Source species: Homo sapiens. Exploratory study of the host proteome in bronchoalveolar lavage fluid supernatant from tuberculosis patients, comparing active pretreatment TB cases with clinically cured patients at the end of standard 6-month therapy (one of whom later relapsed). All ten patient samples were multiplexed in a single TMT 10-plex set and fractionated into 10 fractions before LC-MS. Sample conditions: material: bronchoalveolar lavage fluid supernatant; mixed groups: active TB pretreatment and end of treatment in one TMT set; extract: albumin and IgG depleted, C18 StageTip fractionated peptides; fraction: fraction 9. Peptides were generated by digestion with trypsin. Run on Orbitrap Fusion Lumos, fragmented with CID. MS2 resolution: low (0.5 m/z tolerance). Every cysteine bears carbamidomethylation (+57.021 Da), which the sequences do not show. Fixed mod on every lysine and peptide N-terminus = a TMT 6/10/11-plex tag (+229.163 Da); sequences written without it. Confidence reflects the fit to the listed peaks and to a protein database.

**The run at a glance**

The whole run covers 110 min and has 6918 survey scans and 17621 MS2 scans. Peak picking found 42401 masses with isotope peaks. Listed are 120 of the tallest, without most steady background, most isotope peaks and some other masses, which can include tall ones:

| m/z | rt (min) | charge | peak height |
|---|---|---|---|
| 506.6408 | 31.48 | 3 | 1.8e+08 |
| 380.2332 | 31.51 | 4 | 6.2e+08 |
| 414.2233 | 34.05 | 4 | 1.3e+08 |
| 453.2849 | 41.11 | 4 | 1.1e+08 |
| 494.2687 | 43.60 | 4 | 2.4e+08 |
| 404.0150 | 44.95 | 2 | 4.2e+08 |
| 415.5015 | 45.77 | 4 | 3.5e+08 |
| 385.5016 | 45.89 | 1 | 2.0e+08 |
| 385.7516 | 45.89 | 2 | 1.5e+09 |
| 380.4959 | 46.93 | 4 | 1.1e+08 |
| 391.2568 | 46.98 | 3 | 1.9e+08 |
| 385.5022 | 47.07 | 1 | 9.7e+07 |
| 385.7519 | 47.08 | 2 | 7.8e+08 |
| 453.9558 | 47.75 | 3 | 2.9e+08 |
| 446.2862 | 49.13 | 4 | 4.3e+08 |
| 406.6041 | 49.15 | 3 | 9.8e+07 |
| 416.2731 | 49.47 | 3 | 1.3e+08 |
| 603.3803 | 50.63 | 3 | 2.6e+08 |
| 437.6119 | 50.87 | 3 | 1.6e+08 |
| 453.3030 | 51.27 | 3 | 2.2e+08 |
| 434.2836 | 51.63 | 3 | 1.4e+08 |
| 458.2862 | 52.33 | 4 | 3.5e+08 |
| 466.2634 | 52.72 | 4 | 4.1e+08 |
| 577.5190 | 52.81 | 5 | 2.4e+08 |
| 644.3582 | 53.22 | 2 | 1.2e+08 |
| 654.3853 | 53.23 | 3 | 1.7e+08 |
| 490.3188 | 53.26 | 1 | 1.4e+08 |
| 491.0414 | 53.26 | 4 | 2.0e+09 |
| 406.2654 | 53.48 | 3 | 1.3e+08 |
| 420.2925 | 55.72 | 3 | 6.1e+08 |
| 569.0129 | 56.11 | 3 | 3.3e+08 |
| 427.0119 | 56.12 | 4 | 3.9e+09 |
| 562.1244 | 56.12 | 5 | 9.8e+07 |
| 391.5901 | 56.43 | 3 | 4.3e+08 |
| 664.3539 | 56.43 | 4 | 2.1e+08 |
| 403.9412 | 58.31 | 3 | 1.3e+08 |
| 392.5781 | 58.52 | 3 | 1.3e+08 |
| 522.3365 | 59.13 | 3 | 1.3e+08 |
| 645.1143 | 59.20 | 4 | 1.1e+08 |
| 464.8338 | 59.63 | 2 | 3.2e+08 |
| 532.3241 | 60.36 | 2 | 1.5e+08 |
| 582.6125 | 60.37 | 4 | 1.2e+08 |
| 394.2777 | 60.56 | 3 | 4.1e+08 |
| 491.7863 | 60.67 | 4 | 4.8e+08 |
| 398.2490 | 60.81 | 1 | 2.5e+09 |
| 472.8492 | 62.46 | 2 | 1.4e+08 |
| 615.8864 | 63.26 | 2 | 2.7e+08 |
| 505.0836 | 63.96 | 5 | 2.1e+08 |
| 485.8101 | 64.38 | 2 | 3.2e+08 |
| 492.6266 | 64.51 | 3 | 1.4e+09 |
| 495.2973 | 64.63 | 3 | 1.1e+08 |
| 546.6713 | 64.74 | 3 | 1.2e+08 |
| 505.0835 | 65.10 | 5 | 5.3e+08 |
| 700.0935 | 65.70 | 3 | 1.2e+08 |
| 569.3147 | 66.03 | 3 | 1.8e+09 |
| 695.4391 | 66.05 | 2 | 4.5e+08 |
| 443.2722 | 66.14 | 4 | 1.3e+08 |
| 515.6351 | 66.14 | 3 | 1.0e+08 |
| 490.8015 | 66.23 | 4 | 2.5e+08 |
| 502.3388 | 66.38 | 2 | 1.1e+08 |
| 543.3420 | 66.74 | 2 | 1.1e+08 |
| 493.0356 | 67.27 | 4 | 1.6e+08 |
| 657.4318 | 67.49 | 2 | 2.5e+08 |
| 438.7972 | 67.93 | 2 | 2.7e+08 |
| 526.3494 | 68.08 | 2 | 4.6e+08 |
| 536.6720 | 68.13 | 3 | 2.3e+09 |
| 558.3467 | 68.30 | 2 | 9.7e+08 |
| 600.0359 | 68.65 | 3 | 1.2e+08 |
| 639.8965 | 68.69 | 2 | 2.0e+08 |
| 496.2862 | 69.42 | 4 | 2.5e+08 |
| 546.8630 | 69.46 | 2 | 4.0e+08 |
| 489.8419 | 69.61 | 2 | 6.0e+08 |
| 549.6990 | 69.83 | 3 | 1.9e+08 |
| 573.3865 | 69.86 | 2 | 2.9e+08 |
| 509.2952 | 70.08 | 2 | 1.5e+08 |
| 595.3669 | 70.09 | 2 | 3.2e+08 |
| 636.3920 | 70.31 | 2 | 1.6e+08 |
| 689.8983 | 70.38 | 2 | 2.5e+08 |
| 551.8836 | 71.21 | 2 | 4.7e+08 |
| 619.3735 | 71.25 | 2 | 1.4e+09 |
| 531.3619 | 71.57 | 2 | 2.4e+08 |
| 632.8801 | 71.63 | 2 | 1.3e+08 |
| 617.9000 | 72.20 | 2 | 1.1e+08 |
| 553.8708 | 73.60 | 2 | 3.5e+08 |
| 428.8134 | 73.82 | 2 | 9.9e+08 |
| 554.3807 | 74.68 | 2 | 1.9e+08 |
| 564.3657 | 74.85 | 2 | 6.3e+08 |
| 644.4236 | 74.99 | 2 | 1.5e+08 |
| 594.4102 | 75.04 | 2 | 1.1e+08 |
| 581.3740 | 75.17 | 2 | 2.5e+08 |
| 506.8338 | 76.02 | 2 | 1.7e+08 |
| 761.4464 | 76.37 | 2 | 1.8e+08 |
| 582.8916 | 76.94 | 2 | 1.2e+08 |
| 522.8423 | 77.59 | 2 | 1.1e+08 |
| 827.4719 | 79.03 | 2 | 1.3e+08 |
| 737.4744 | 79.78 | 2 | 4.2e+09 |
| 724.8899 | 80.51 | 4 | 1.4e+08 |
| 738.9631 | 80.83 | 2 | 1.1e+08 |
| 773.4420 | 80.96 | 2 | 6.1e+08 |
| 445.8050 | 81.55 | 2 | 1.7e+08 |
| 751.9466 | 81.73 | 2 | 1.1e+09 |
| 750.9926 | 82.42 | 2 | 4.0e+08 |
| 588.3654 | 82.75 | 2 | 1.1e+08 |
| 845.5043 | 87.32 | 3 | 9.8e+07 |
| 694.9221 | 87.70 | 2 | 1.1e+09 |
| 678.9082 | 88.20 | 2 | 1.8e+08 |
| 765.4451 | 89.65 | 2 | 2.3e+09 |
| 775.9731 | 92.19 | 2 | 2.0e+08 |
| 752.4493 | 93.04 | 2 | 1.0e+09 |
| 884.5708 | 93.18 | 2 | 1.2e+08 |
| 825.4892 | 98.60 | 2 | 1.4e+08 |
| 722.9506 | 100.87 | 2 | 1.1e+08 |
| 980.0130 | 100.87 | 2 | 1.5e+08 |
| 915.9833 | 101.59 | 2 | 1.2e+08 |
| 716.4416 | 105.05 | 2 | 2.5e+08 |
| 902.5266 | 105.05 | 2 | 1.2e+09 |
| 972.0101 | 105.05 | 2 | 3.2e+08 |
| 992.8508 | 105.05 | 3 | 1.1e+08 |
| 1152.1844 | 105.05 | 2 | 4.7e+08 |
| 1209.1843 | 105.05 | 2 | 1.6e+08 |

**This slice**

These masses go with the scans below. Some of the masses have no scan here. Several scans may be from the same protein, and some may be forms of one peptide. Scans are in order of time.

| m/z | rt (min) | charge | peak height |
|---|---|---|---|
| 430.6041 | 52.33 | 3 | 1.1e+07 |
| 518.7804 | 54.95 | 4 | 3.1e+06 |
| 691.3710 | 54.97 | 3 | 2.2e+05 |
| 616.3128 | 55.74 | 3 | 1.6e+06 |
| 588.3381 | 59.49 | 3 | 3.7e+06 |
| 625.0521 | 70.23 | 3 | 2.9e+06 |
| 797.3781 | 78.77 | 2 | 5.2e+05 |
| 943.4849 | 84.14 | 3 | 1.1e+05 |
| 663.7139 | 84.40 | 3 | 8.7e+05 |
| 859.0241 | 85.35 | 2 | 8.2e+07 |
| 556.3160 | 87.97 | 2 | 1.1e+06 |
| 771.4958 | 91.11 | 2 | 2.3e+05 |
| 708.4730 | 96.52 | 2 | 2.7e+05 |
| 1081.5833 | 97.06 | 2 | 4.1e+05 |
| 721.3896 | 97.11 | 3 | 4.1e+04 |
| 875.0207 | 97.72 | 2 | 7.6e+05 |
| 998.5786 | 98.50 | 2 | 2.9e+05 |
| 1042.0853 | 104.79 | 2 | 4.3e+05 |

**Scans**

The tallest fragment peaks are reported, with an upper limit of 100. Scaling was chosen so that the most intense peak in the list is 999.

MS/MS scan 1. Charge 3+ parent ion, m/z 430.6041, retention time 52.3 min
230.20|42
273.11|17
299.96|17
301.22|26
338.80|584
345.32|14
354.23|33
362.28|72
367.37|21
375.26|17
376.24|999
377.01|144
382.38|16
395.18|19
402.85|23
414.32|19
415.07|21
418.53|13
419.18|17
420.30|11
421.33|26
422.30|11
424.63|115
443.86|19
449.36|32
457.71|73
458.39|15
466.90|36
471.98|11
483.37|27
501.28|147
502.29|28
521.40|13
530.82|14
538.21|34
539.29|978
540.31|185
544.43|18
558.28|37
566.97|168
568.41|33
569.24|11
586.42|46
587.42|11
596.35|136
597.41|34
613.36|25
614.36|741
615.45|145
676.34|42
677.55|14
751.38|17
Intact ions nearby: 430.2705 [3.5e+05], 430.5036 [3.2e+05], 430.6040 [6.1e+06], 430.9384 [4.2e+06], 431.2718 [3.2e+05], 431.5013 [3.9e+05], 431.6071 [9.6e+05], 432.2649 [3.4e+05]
Rank 1: ALSIHYK (confidence 99%)
Marked peaks: 301.22 [b1] | 338.80 [y3 2+] | 376.24 [y1] | 424.63 [p-H2O 3+] | 457.71 [b6 2+] | 501.28 [b3] | 502.29 [b3 13C] | 539.29 [y2] | 540.31 [y2 13C] | 596.35 [b4-H2O] | 597.41 [b4-H2O 13C] | 614.36 [b4] | 615.45 [b4 13C] | 676.34 [y3]

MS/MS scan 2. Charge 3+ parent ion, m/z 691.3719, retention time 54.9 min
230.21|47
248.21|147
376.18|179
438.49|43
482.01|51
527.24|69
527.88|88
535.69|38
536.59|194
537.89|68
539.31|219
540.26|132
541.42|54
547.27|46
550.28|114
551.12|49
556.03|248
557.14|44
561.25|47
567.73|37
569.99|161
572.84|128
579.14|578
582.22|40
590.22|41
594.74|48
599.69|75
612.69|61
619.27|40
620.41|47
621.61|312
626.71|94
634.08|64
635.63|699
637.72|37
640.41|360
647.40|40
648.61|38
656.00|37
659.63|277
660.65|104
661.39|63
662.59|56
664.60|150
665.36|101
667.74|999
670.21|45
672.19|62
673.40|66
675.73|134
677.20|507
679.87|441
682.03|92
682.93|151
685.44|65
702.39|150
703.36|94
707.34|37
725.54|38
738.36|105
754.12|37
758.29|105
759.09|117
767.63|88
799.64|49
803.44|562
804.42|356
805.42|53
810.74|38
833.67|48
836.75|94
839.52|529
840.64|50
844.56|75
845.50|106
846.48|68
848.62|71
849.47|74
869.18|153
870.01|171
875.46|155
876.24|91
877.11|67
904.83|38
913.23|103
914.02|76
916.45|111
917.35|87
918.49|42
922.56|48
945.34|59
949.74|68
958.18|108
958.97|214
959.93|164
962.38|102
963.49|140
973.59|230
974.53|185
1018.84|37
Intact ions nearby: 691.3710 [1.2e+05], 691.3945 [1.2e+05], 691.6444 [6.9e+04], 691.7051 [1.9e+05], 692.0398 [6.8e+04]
Rank 1: PYTFHSHGITYYK (confidence 99%)
Marked peaks: 376.18 [y1] | 539.31 [y2] | 550.28 [b7 2+] | 556.03 [y7 2+] | 569.99 [b8-H2O 2+] | 579.14 [b8 2+] | 635.63 [b9 2+] | 667.74 [y9 2+] | 702.39 [y3] | 738.36 [b4] | 767.63 [b11 2+] | 803.44 [y4] | 804.42 [y4 13C] | 875.46 [b5] | 916.45 [y5] | 962.38 [b6] | 973.59 [y6]

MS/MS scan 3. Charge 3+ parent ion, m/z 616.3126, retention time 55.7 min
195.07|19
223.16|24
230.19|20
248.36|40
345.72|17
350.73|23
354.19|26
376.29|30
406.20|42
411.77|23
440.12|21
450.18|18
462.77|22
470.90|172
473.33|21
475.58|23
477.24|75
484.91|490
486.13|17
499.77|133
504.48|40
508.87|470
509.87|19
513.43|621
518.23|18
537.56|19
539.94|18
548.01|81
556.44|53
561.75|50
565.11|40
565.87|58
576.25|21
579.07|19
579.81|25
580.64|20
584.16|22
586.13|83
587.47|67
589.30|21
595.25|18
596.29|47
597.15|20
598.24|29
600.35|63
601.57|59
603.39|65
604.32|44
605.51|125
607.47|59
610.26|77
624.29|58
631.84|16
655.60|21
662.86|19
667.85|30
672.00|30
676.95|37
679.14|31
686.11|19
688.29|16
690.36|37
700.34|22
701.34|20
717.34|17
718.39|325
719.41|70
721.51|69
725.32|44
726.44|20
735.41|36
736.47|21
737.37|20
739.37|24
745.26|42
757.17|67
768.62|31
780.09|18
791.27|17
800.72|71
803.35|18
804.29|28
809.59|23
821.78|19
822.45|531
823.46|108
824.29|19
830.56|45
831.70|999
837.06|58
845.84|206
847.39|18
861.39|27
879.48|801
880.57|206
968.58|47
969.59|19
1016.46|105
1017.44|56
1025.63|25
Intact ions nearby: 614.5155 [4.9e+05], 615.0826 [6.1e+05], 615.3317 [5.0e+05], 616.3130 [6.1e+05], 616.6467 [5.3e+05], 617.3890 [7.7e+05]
Rank 1: QCSILHGPTFAACR (confidence 99%)
Marked peaks: 406.20 [y3] | 411.77 [y7 2+] | 477.24 [y4] | 484.91 [b6 2+] | 499.77 [y9-H2O 2+] | 508.87 [y9 2+] | 513.43 [b7 2+] | 605.51 [b3] | 624.29 [y5] | 718.39 [b4] | 719.41 [b4 13C] | 721.51 [b11 2+] | 725.32 [y6] | 726.44 [y6 13C] | 822.45 [y7] | 823.46 [y7 13C] | 831.70 [b5] | 879.48 [y8] | 880.57 [y8 13C] | 968.58 [b6] | 969.59 [b6 13C] | 1016.46 [y9] | 1017.44 [y9 13C] | 1025.63 [b7]

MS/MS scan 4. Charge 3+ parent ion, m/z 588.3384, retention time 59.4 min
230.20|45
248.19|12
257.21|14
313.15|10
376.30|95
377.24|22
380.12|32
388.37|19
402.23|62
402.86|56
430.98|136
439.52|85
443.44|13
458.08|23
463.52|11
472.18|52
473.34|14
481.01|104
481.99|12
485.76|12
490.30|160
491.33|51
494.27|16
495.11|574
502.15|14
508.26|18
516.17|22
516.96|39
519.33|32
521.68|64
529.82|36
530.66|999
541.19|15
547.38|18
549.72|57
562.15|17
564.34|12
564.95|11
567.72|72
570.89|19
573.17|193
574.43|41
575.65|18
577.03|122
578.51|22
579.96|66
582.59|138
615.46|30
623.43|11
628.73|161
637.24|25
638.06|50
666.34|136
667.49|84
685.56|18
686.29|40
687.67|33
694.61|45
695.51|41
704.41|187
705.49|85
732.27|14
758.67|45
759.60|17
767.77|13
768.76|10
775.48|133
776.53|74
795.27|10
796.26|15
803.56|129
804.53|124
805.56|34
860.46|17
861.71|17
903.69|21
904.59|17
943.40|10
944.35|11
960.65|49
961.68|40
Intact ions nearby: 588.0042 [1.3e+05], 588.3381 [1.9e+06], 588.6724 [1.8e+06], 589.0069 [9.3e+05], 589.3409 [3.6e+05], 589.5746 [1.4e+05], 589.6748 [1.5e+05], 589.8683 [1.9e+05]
Rank 1: AAFFHGQALTNK (confidence 99%)
Marked peaks: 376.30 [y1] | 377.24 [y1 13C] | 402.23 [b5 2+] | 430.98 [b6 2+] | 481.01 [y7 2+] | 490.30 [y2] | 495.11 [b7 2+] | 519.33 [b3] | 530.66 [b8 2+] | 582.59 [p-H2O 3+] | 666.34 [b4] | 704.41 [y4] | 705.49 [y4 13C] | 775.48 [y5] | 776.53 [y5 13C] | 803.56 [b5] | 960.65 [y7]

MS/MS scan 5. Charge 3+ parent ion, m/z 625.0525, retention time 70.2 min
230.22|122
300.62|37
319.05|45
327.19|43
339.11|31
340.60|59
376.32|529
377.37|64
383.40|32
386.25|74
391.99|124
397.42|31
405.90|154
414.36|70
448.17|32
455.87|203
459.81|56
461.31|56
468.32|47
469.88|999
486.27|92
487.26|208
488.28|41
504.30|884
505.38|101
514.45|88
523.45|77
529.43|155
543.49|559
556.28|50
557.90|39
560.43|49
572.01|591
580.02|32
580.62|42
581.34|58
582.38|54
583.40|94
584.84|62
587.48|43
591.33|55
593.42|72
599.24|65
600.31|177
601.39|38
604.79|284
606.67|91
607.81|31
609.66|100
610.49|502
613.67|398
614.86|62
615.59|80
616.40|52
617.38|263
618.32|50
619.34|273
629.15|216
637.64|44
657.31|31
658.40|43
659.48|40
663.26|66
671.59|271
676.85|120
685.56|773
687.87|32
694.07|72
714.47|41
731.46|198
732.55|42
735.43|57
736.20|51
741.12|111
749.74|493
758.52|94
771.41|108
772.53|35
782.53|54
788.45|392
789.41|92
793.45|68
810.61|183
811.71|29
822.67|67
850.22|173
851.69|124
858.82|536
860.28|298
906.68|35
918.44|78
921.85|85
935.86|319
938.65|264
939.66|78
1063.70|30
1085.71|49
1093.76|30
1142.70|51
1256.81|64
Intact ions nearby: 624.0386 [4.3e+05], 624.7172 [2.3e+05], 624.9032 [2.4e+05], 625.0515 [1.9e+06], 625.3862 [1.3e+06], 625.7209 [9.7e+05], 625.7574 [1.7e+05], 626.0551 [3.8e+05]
Rank 1: RLTPLQFGNLQK (confidence 99%)
Marked peaks: 376.32 [y1] | 377.37 [y1 13C] | 386.25 [b1] | 405.90 [b5 2+] | 468.32 [y6 2+] | 469.88 [b6 2+] | 486.27 [y2-H2O] | 487.26 [y2-NH3] | 488.28 [y2-NH3 13C] | 504.30 [y2] | 505.38 [y2 13C] | 543.49 [b7 2+] | 572.01 [b8 2+] | 583.40 [b3-NH3] | 600.31 [b3] | 601.39 [b3 13C] | 617.38 [y3] | 618.32 [y3 13C] | 619.34 [p-H2O 3+] | 629.15 [b9 2+] | 676.85 [b10-NH3 2+ or b10-H2O 2+] | 685.56 [b10 2+] | 687.87 [y10 2+] | 714.47 [y4-NH3] | 731.46 [y4] | 732.55 [y4 13C] | 749.74 [b11 2+] | 771.41 [y5-NH3] | 772.53 [y5-NH3 13C] | 788.45 [y5] | 789.41 [y5 13C] | 810.61 [b5] | 811.71 [b5 13C] | 938.65 [b6] | 939.66 [b6 13C] | 1063.70 [y7] | 1085.71 [b7] | 1142.70 [b8] | 1256.81 [b9]

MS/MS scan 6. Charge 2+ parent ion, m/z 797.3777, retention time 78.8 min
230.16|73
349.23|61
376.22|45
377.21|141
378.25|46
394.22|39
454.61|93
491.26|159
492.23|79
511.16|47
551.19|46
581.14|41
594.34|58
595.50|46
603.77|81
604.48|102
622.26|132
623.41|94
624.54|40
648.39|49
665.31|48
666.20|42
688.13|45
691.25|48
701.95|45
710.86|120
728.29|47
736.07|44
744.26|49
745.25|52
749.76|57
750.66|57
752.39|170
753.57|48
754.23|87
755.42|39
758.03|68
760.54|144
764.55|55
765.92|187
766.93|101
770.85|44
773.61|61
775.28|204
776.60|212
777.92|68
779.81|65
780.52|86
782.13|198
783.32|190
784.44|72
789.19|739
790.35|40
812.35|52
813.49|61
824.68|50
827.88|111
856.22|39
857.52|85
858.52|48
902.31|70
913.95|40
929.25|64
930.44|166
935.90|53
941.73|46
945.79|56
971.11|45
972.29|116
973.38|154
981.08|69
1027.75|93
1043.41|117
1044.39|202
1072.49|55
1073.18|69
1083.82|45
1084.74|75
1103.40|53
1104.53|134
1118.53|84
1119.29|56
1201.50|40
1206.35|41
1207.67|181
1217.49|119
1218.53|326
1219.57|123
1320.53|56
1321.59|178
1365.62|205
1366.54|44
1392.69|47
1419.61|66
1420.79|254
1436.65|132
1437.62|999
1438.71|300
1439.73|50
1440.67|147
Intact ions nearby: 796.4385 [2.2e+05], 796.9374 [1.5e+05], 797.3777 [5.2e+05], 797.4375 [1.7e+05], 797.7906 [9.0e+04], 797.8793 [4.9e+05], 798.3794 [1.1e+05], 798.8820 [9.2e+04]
Rank 1: FNMCFNYNVR (confidence 99%)
Marked peaks: 349.23 [a1] | 377.21 [b1] | 378.25 [b1 13C] | 491.26 [b2] | 551.19 [y4] | 594.34 [a3] | 622.26 [b3] | 665.31 [y5] | 754.23 [a4] | 782.13 [b4] | 789.19 [p-NH3 2+] | 812.35 [y6] | 929.25 [b5] | 972.29 [y7] | 1043.41 [b6] | 1103.40 [y8] | 1206.35 [b7] | 1217.49 [y9] | 1320.53 [b8] | 1419.61 [b9]

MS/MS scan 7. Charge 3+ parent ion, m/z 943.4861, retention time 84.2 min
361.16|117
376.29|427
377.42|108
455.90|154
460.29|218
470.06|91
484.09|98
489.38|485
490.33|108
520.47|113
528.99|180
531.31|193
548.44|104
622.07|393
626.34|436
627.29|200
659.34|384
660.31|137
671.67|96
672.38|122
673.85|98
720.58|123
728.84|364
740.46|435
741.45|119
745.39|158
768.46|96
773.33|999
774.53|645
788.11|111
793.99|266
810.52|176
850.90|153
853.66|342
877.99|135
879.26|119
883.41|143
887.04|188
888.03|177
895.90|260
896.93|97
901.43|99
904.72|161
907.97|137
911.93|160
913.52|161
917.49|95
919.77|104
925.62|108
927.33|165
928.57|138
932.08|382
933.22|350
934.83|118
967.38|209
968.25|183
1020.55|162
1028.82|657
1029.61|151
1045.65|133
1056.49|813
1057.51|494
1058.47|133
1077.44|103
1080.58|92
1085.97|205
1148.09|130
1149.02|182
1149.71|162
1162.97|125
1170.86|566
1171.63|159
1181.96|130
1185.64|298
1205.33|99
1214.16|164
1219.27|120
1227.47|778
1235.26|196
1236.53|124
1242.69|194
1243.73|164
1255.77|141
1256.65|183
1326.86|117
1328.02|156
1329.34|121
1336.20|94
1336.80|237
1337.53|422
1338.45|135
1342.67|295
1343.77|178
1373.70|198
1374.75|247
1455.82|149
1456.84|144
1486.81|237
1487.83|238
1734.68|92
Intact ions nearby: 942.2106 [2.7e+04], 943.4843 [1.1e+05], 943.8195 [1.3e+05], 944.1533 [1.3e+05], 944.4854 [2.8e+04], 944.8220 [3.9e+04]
Rank 1: MVAQNPGEWMLSCQNLNHLK (confidence 99%)
Marked peaks: 361.16 [b1] | 376.29 [y1] | 377.42 [y1 13C] | 460.29 [b2] | 489.38 [y2] | 490.33 [y2 13C] | 531.31 [b3] | 548.44 [y7 2+] | 626.34 [y3] | 627.29 [y3 13C] | 659.34 [b4] | 660.31 [b4 13C] | 728.84 [y10 2+] | 740.46 [y4] | 741.45 [y4 13C] | 745.39 [a5] | 773.33 [b5] | 774.53 [b5 13C] | 793.99 [y11 2+] | 853.66 [y5] | 887.04 [y12 2+] | 1028.82 [y15 2+] | 1056.49 [b8] | 1057.51 [b8 13C] | 1149.71 [y17 2+] | 1170.86 [b18 2+] | 1227.47 [b19 2+] | 1242.69 [b9] | 1243.73 [b9 13C] | 1255.77 [y8] | 1342.67 [y9] | 1343.77 [y9 13C] | 1373.70 [b10] | 1455.82 [y10] | 1456.84 [y10 13C] | 1486.81 [b11] | 1487.83 [b11 13C]

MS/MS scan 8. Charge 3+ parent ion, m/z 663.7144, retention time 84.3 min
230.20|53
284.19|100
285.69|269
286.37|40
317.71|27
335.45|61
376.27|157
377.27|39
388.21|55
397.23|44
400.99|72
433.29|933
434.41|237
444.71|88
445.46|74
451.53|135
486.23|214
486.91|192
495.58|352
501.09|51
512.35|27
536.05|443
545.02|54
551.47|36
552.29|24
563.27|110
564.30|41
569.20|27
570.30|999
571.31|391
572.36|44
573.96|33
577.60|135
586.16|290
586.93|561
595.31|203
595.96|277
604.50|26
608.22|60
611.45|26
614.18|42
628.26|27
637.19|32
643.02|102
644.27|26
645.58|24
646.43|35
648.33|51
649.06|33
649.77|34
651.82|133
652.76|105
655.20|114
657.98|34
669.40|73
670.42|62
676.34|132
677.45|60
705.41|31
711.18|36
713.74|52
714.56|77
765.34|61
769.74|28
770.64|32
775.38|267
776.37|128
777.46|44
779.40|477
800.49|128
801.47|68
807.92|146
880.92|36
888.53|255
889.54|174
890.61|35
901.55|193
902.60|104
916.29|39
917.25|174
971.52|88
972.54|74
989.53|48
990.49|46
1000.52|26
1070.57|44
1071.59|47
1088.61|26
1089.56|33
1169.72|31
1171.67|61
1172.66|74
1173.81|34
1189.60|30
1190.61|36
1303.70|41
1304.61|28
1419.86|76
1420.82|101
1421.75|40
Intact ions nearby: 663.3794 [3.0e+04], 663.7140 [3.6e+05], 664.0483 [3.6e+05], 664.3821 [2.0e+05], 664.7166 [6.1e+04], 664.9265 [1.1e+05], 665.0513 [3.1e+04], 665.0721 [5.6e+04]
Rank 1: SMDIVLTVTMVHGK (confidence 99%)
Marked peaks: 285.69 [y3 2+] | 376.27 [y1] | 377.27 [y1 13C] | 433.29 [y2] | 434.41 [y2 13C] | 444.71 [b6 2+] | 451.53 [y6 2+] | 486.23 [b7-H2O 2+] | 495.58 [b7 2+] | 536.05 [b8-H2O 2+] | 551.47 [y8 2+] | 563.27 [b3] | 564.30 [b3 13C] | 570.30 [y3] | 571.31 [y3 13C] | 595.31 [b9 2+] | 651.82 [b10-H2O 2+] | 669.40 [y4] | 676.34 [b4] | 677.45 [b4 13C] | 775.38 [b5] | 776.37 [b5 13C] | 779.40 [b12 2+] | 800.49 [y5] | 801.47 [y5 13C] | 807.92 [b13 2+] | 888.53 [b6] | 889.54 [b6 13C] | 901.55 [y6] | 902.60 [y6 13C] | 971.52 [b7-H2O] | 989.53 [b7] | 1000.52 [y7] | 1070.57 [b8-H2O] | 1088.61 [b8] | 1171.67 [b9-H2O] | 1189.60 [b9] | 1419.86 [b11]

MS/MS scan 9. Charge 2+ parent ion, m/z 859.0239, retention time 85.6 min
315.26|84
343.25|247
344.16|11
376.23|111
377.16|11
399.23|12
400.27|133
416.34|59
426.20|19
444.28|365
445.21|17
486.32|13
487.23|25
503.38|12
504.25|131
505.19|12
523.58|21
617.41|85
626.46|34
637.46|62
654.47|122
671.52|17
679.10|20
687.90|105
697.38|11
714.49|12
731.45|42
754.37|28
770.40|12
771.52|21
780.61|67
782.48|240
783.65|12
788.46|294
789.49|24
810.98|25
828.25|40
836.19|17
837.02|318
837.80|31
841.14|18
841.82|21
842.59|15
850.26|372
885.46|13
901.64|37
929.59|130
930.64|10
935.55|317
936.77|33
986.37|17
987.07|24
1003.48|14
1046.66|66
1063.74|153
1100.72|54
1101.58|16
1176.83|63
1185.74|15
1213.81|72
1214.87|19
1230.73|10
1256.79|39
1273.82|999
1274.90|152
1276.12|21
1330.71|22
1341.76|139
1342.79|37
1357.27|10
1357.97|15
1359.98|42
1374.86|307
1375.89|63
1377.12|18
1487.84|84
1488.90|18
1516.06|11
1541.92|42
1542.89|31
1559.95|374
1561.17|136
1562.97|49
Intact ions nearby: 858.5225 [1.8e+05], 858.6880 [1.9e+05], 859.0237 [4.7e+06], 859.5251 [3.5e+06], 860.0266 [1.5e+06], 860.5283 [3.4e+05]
Against scan 5, this peptide measures about 156.10 Da lighter. Shared peaks include that scan's y1, y2, y3, y4, y5, y7 and y10 2+. Shifted by that mass: that scan's b3 to 444.28 (b2 here), b5 to 654.47 (b4 here), b6 to 782.48 (b5 here), b7 to 929.59 (b6 here), b9 to 1100.72 (b8 here).
Rank 1: LTPLQFGNLQK (confidence 99%)
Marked peaks: 315.26 [a1] | 343.25 [b1] | 376.23 [y1] | 377.16 [y1 13C] | 416.34 [a2] | 444.28 [b2] | 445.21 [b2 13C] | 487.23 [y2-NH3] | 504.25 [y2] | 505.19 [y2 13C] | 617.41 [y3] | 626.46 [a4] | 654.47 [b4] | 687.90 [y10 2+] | 731.45 [y4] | 771.52 [y5-NH3] | 782.48 [b5] | 783.65 [b5 13C] | 788.46 [y5] | 789.49 [y5 13C] | 850.26 [p-H2O 2+] | 901.64 [a6] | 929.59 [b6] | 930.64 [b6 13C] | 935.55 [y6] | 1046.66 [y7-NH3] | 1063.74 [y7] | 1100.72 [b8] | 1101.58 [b8 13C] | 1176.83 [y8] | 1213.81 [b9] | 1214.87 [b9 13C] | 1256.79 [y9-NH3] | 1273.82 [y9] | 1274.90 [y9 13C] | 1341.76 [b10] | 1342.79 [b10 13C] | 1374.86 [y10] | 1375.89 [y10 13C]

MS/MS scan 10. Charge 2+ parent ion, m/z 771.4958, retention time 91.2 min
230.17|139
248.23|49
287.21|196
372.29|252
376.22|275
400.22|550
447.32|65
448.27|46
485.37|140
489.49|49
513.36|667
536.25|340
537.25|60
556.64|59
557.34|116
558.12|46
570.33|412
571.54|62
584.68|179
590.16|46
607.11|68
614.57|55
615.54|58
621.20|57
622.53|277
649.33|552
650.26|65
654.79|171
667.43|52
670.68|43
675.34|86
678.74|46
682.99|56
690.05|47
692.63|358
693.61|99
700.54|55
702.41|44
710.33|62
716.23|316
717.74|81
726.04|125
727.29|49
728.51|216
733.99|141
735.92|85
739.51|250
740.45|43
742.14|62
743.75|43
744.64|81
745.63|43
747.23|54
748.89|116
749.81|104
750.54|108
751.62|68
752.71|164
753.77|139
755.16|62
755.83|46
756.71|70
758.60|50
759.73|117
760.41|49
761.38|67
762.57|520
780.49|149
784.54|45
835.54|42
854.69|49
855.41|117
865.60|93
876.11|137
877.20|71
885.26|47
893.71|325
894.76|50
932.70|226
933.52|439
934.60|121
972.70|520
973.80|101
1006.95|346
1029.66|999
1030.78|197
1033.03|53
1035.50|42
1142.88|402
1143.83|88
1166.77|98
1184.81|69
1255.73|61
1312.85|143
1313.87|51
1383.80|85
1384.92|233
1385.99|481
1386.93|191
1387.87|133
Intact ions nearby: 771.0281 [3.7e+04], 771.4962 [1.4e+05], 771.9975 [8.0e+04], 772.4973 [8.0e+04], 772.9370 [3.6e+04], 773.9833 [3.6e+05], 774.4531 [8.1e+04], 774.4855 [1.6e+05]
Rank 1: GLIGPLIICK (confidence 98%)
Marked peaks: 287.21 [b1] | 372.29 [a2] | 376.22 [y1] | 400.22 [b2] | 485.37 [a3] | 513.36 [b3] | 536.25 [y2] | 537.25 [y2 13C] | 570.33 [b4] | 649.33 [y3] | 650.26 [y3 13C] | 667.43 [b5] | 780.49 [b6] | 865.60 [a7] | 893.71 [b7] | 894.76 [b7 13C] | 972.70 [y6] | 973.80 [y6 13C] | 1029.66 [y7] | 1030.78 [y7 13C] | 1142.88 [y8] | 1143.83 [y8 13C] | 1166.77 [b9] | 1255.73 [y9]

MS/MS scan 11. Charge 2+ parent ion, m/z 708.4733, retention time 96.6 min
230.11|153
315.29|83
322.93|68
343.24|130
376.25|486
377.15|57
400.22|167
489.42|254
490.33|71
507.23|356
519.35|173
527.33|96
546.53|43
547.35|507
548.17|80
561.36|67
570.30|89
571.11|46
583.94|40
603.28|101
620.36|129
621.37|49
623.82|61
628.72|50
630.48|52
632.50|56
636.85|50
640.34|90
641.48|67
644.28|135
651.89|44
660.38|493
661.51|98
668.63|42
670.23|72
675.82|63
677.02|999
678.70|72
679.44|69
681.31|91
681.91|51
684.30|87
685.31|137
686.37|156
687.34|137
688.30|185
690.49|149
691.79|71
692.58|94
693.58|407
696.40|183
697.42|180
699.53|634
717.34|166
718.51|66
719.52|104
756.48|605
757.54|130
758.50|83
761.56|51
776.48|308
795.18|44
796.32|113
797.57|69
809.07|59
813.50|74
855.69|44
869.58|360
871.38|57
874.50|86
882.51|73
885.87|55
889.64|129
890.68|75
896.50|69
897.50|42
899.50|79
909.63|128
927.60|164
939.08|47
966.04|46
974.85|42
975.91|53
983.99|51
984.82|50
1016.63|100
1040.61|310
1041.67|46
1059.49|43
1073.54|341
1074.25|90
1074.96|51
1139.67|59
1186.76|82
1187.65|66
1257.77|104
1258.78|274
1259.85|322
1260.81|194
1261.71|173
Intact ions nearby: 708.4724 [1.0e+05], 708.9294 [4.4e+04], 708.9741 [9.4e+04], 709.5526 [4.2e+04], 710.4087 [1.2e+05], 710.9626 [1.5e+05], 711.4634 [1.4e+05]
Rank 1: LGFLGPIIK (confidence 99%)
Marked peaks: 315.29 [a1] | 343.24 [b1] | 376.25 [y1] | 377.15 [y1 13C] | 400.22 [b2] | 489.42 [y2] | 490.33 [y2 13C] | 519.35 [a3] | 547.35 [b3] | 548.17 [b3 13C] | 660.38 [b4] | 661.51 [b4 13C] | 717.34 [b5] | 718.51 [b5 13C] | 756.48 [y5] | 757.54 [y5 13C] | 869.58 [y6] | 909.63 [b7-H2O] | 927.60 [b7] | 1016.63 [y7] | 1040.61 [b8] | 1041.67 [b8 13C] | 1073.54 [y8]

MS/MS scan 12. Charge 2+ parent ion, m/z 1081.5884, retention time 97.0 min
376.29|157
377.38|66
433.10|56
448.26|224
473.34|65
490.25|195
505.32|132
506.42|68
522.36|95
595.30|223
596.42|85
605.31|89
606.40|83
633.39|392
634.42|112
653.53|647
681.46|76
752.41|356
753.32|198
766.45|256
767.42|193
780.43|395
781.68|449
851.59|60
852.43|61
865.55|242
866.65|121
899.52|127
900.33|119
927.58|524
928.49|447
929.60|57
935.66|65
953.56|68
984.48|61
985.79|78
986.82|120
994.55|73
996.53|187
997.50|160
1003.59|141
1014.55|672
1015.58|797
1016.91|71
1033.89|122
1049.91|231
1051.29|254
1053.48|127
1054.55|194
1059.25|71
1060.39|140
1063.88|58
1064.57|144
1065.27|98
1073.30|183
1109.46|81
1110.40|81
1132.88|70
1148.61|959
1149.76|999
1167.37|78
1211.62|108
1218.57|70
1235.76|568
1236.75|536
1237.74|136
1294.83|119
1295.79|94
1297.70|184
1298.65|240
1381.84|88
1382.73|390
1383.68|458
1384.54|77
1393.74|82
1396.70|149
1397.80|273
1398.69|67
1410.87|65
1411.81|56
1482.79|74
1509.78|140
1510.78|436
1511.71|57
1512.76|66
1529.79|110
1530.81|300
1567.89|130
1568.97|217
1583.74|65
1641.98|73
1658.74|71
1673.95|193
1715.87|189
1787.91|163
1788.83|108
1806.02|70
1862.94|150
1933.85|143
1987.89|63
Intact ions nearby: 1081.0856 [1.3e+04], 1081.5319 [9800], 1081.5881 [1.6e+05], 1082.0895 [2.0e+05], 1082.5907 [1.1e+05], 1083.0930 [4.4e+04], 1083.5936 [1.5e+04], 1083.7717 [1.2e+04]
Rank 1: AFGQFFSPGEVIYNK (confidence 99%)
Marked peaks: 376.29 [y1] | 448.26 [b2] | 473.34 [y2-NH3] | 490.25 [y2] | 505.32 [b3] | 605.31 [a4] | 633.39 [b4] | 634.42 [b4 13C] | 653.53 [y3] | 752.41 [a5] | 766.45 [y4] | 780.43 [b5] | 865.55 [y5] | 866.65 [y5 13C] | 899.52 [a6] | 927.58 [b6] | 994.55 [y6] | 996.53 [b7-H2O] | 1014.55 [b7] | 1148.61 [y8] | 1218.57 [y9-NH3] | 1235.76 [y9] | 1236.75 [y9 13C] | 1297.70 [b10] | 1382.73 [y10] | 1396.70 [b11] | 1509.78 [b12] | 1512.76 [y11-NH3] | 1529.79 [y11]

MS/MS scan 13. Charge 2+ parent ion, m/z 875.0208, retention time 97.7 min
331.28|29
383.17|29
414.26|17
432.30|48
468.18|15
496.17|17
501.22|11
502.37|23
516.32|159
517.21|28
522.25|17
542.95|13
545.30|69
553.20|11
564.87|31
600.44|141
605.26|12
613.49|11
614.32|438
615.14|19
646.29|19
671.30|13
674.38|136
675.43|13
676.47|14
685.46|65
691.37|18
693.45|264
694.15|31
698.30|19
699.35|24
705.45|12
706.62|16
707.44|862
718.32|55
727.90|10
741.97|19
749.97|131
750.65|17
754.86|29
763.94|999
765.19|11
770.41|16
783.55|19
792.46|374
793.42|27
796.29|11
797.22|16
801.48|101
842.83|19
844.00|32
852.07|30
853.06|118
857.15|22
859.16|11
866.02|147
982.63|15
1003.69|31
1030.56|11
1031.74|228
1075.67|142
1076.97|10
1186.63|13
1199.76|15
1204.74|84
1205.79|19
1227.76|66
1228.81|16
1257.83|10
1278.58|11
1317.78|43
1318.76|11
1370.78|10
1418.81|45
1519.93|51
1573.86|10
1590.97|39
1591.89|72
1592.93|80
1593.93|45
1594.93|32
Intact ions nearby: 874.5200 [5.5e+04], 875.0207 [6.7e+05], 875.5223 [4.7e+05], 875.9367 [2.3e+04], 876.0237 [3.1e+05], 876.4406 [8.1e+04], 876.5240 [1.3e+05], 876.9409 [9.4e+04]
Rank 1: TTIEKPVWLGF (confidence 99%)
Marked peaks: 331.28 [b1] | 432.30 [b2] | 516.32 [b5 2+] | 545.30 [b3] | 564.87 [b6 2+] | 614.32 [b7 2+] | 674.38 [b4] | 675.43 [b4 13C] | 707.44 [b8 2+] | 718.32 [y6] | 763.94 [b9 2+] | 792.46 [b10 2+] | 866.02 [p-H2O 2+] | 1003.69 [a5] | 1031.74 [b5] | 1075.67 [y7] | 1204.74 [y8] | 1205.79 [y8 13C] | 1227.76 [b7] | 1228.81 [b7 13C] | 1317.78 [y9] | 1318.76 [y9 13C] | 1418.81 [y10]

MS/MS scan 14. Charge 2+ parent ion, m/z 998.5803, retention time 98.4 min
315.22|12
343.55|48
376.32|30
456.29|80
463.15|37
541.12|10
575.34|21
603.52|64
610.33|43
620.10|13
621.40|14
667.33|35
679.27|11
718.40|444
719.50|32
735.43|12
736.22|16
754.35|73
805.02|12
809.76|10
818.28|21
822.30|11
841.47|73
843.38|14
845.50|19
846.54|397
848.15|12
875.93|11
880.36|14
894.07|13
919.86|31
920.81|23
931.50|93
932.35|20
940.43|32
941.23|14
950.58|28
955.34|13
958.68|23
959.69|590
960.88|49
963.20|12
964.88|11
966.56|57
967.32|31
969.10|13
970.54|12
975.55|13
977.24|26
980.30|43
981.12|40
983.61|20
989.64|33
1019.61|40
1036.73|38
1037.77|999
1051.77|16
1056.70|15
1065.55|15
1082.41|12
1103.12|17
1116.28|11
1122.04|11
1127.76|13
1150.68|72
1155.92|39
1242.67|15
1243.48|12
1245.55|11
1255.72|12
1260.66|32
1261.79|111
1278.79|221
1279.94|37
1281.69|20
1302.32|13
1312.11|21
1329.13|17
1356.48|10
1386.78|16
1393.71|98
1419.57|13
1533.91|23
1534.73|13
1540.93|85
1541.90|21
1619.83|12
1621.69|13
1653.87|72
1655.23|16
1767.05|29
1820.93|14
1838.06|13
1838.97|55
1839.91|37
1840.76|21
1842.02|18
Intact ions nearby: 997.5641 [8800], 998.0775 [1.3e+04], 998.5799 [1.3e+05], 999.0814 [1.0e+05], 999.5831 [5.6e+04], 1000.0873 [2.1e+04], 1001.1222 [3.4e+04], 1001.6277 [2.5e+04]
Rank 1: ILFDQIPVSSGFSK (confidence 99%)
Marked peaks: 376.32 [y1] | 456.29 [b2] | 463.15 [y2] | 575.34 [a3] | 603.52 [b3] | 610.33 [y3] | 667.33 [y4] | 718.40 [b4] | 719.50 [b4 13C] | 754.35 [y5] | 841.47 [y6] | 846.54 [b5] | 931.50 [a6] | 940.43 [y7] | 941.23 [y7 13C] | 959.69 [b6] | 960.88 [b6 13C] | 989.64 [p-H2O 2+] | 1019.61 [y8-H2O] | 1037.77 [y8] | 1150.68 [y9] | 1155.92 [b8] | 1260.66 [y10-H2O] | 1261.79 [y10-NH3] | 1278.79 [y10] | 1279.94 [y10 13C] | 1393.71 [y11] | 1533.91 [b12] | 1534.73 [b12 13C] | 1540.93 [y12] | 1541.90 [y12 13C] | 1653.87 [y13]

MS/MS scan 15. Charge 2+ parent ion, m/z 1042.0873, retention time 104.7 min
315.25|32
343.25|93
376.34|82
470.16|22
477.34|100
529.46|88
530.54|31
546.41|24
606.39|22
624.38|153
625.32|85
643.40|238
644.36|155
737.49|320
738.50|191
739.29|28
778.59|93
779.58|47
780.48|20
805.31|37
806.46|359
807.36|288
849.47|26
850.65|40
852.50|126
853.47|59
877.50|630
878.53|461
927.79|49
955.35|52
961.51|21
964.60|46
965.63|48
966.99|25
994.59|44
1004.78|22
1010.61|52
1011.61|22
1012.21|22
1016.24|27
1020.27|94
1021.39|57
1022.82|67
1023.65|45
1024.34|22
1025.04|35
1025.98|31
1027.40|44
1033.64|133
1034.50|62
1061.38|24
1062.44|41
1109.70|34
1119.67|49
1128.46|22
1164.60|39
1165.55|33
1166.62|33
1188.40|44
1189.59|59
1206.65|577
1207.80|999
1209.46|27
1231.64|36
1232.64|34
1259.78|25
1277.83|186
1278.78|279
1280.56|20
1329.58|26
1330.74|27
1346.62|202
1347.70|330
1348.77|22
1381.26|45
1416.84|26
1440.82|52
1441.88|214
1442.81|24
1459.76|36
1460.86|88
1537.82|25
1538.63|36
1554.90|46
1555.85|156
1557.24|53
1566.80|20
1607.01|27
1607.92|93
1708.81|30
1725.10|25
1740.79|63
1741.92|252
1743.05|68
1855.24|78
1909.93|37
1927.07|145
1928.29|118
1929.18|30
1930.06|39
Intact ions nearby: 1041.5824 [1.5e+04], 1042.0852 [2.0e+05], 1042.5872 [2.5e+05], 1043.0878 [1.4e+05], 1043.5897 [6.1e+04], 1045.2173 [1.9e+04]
Rank 1: IWNYAPSGIDIFTK (confidence 99%)
Marked peaks: 315.25 [a1] | 343.25 [b1] | 376.34 [y1] | 477.34 [y2] | 529.46 [b2] | 530.54 [b2 13C] | 606.39 [y3-H2O] | 624.38 [y3] | 643.40 [b3] | 737.49 [y4] | 738.50 [y4 13C] | 806.46 [b4] | 849.47 [a5] | 852.50 [y5] | 853.47 [y5 13C] | 877.50 [b5] | 965.63 [y6] | 1109.70 [y8] | 1189.59 [y9-NH3] | 1206.65 [y9] | 1231.64 [b9] | 1232.64 [b9 13C] | 1259.78 [y10-H2O] | 1277.83 [y10] | 1329.58 [b10-NH3] | 1330.74 [b10-NH3 13C] | 1346.62 [b10] | 1440.82 [y11] | 1441.88 [b11-H2O] | 1459.76 [b11] | 1537.82 [y12-NH3] | 1554.90 [y12] | 1607.01 [b12]

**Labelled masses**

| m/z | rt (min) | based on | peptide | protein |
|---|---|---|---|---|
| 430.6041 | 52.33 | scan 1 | ALSIHYK | MUC5B |
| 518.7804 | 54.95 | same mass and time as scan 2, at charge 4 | PYTFHSHGITYYK | CP |
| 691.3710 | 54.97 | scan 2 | PYTFHSHGITYYK | CP |
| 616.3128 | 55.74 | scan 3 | QCSILHGPTFAACR | MUC5B |
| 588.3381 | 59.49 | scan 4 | AAFFHGQALTNK | CP |
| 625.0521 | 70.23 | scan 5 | RLTPLQFGNLQK | MUC5B |
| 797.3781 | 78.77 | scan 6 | FNMCFNYNVR | MUC5B |
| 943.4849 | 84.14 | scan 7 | MVAQNPGEWMLSCQNLNHLK | CP |
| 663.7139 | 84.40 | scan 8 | SMDIVLTVTMVHGK | MUC5B |
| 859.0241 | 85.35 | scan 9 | LTPLQFGNLQK | MUC5B |
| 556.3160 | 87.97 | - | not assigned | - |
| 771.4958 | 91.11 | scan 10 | GLIGPLIICK | CP (or a close relative) |
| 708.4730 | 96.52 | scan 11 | LGFLGPIIK | CP |
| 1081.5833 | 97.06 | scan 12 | AFGQFFSPGEVIYNK | MUC5B |
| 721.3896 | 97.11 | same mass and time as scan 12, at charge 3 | AFGQFFSPGEVIYNK | MUC5B |
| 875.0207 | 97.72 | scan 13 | TTIEKPVWLGF | CP |
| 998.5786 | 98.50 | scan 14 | ILFDQIPVSSGFSK | MUC5B |
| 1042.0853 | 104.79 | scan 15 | IWNYAPSGIDIFTK | CP |

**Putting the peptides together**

- Scans 1, 3, 5, 6, 8, 9, 12 and 14: 8 peptides of Mucin-5B (MUC5B, Q9HC84). These scans cover residues 225-236, 1084-1097, 1866-1875, 4947-4961, 5135-5155 and 5160-5173 of its 5762 residues.
- Scans 2, 4, 7, 10, 11, 13 and 15: 7 peptides of Ceruloplasmin (CP, P00450). These scans cover residues 82-98, 116-128, 192-201, 296-307, 326-345 and 382-395 of its 1065 residues. 1 of the peptides could also come from a close relative.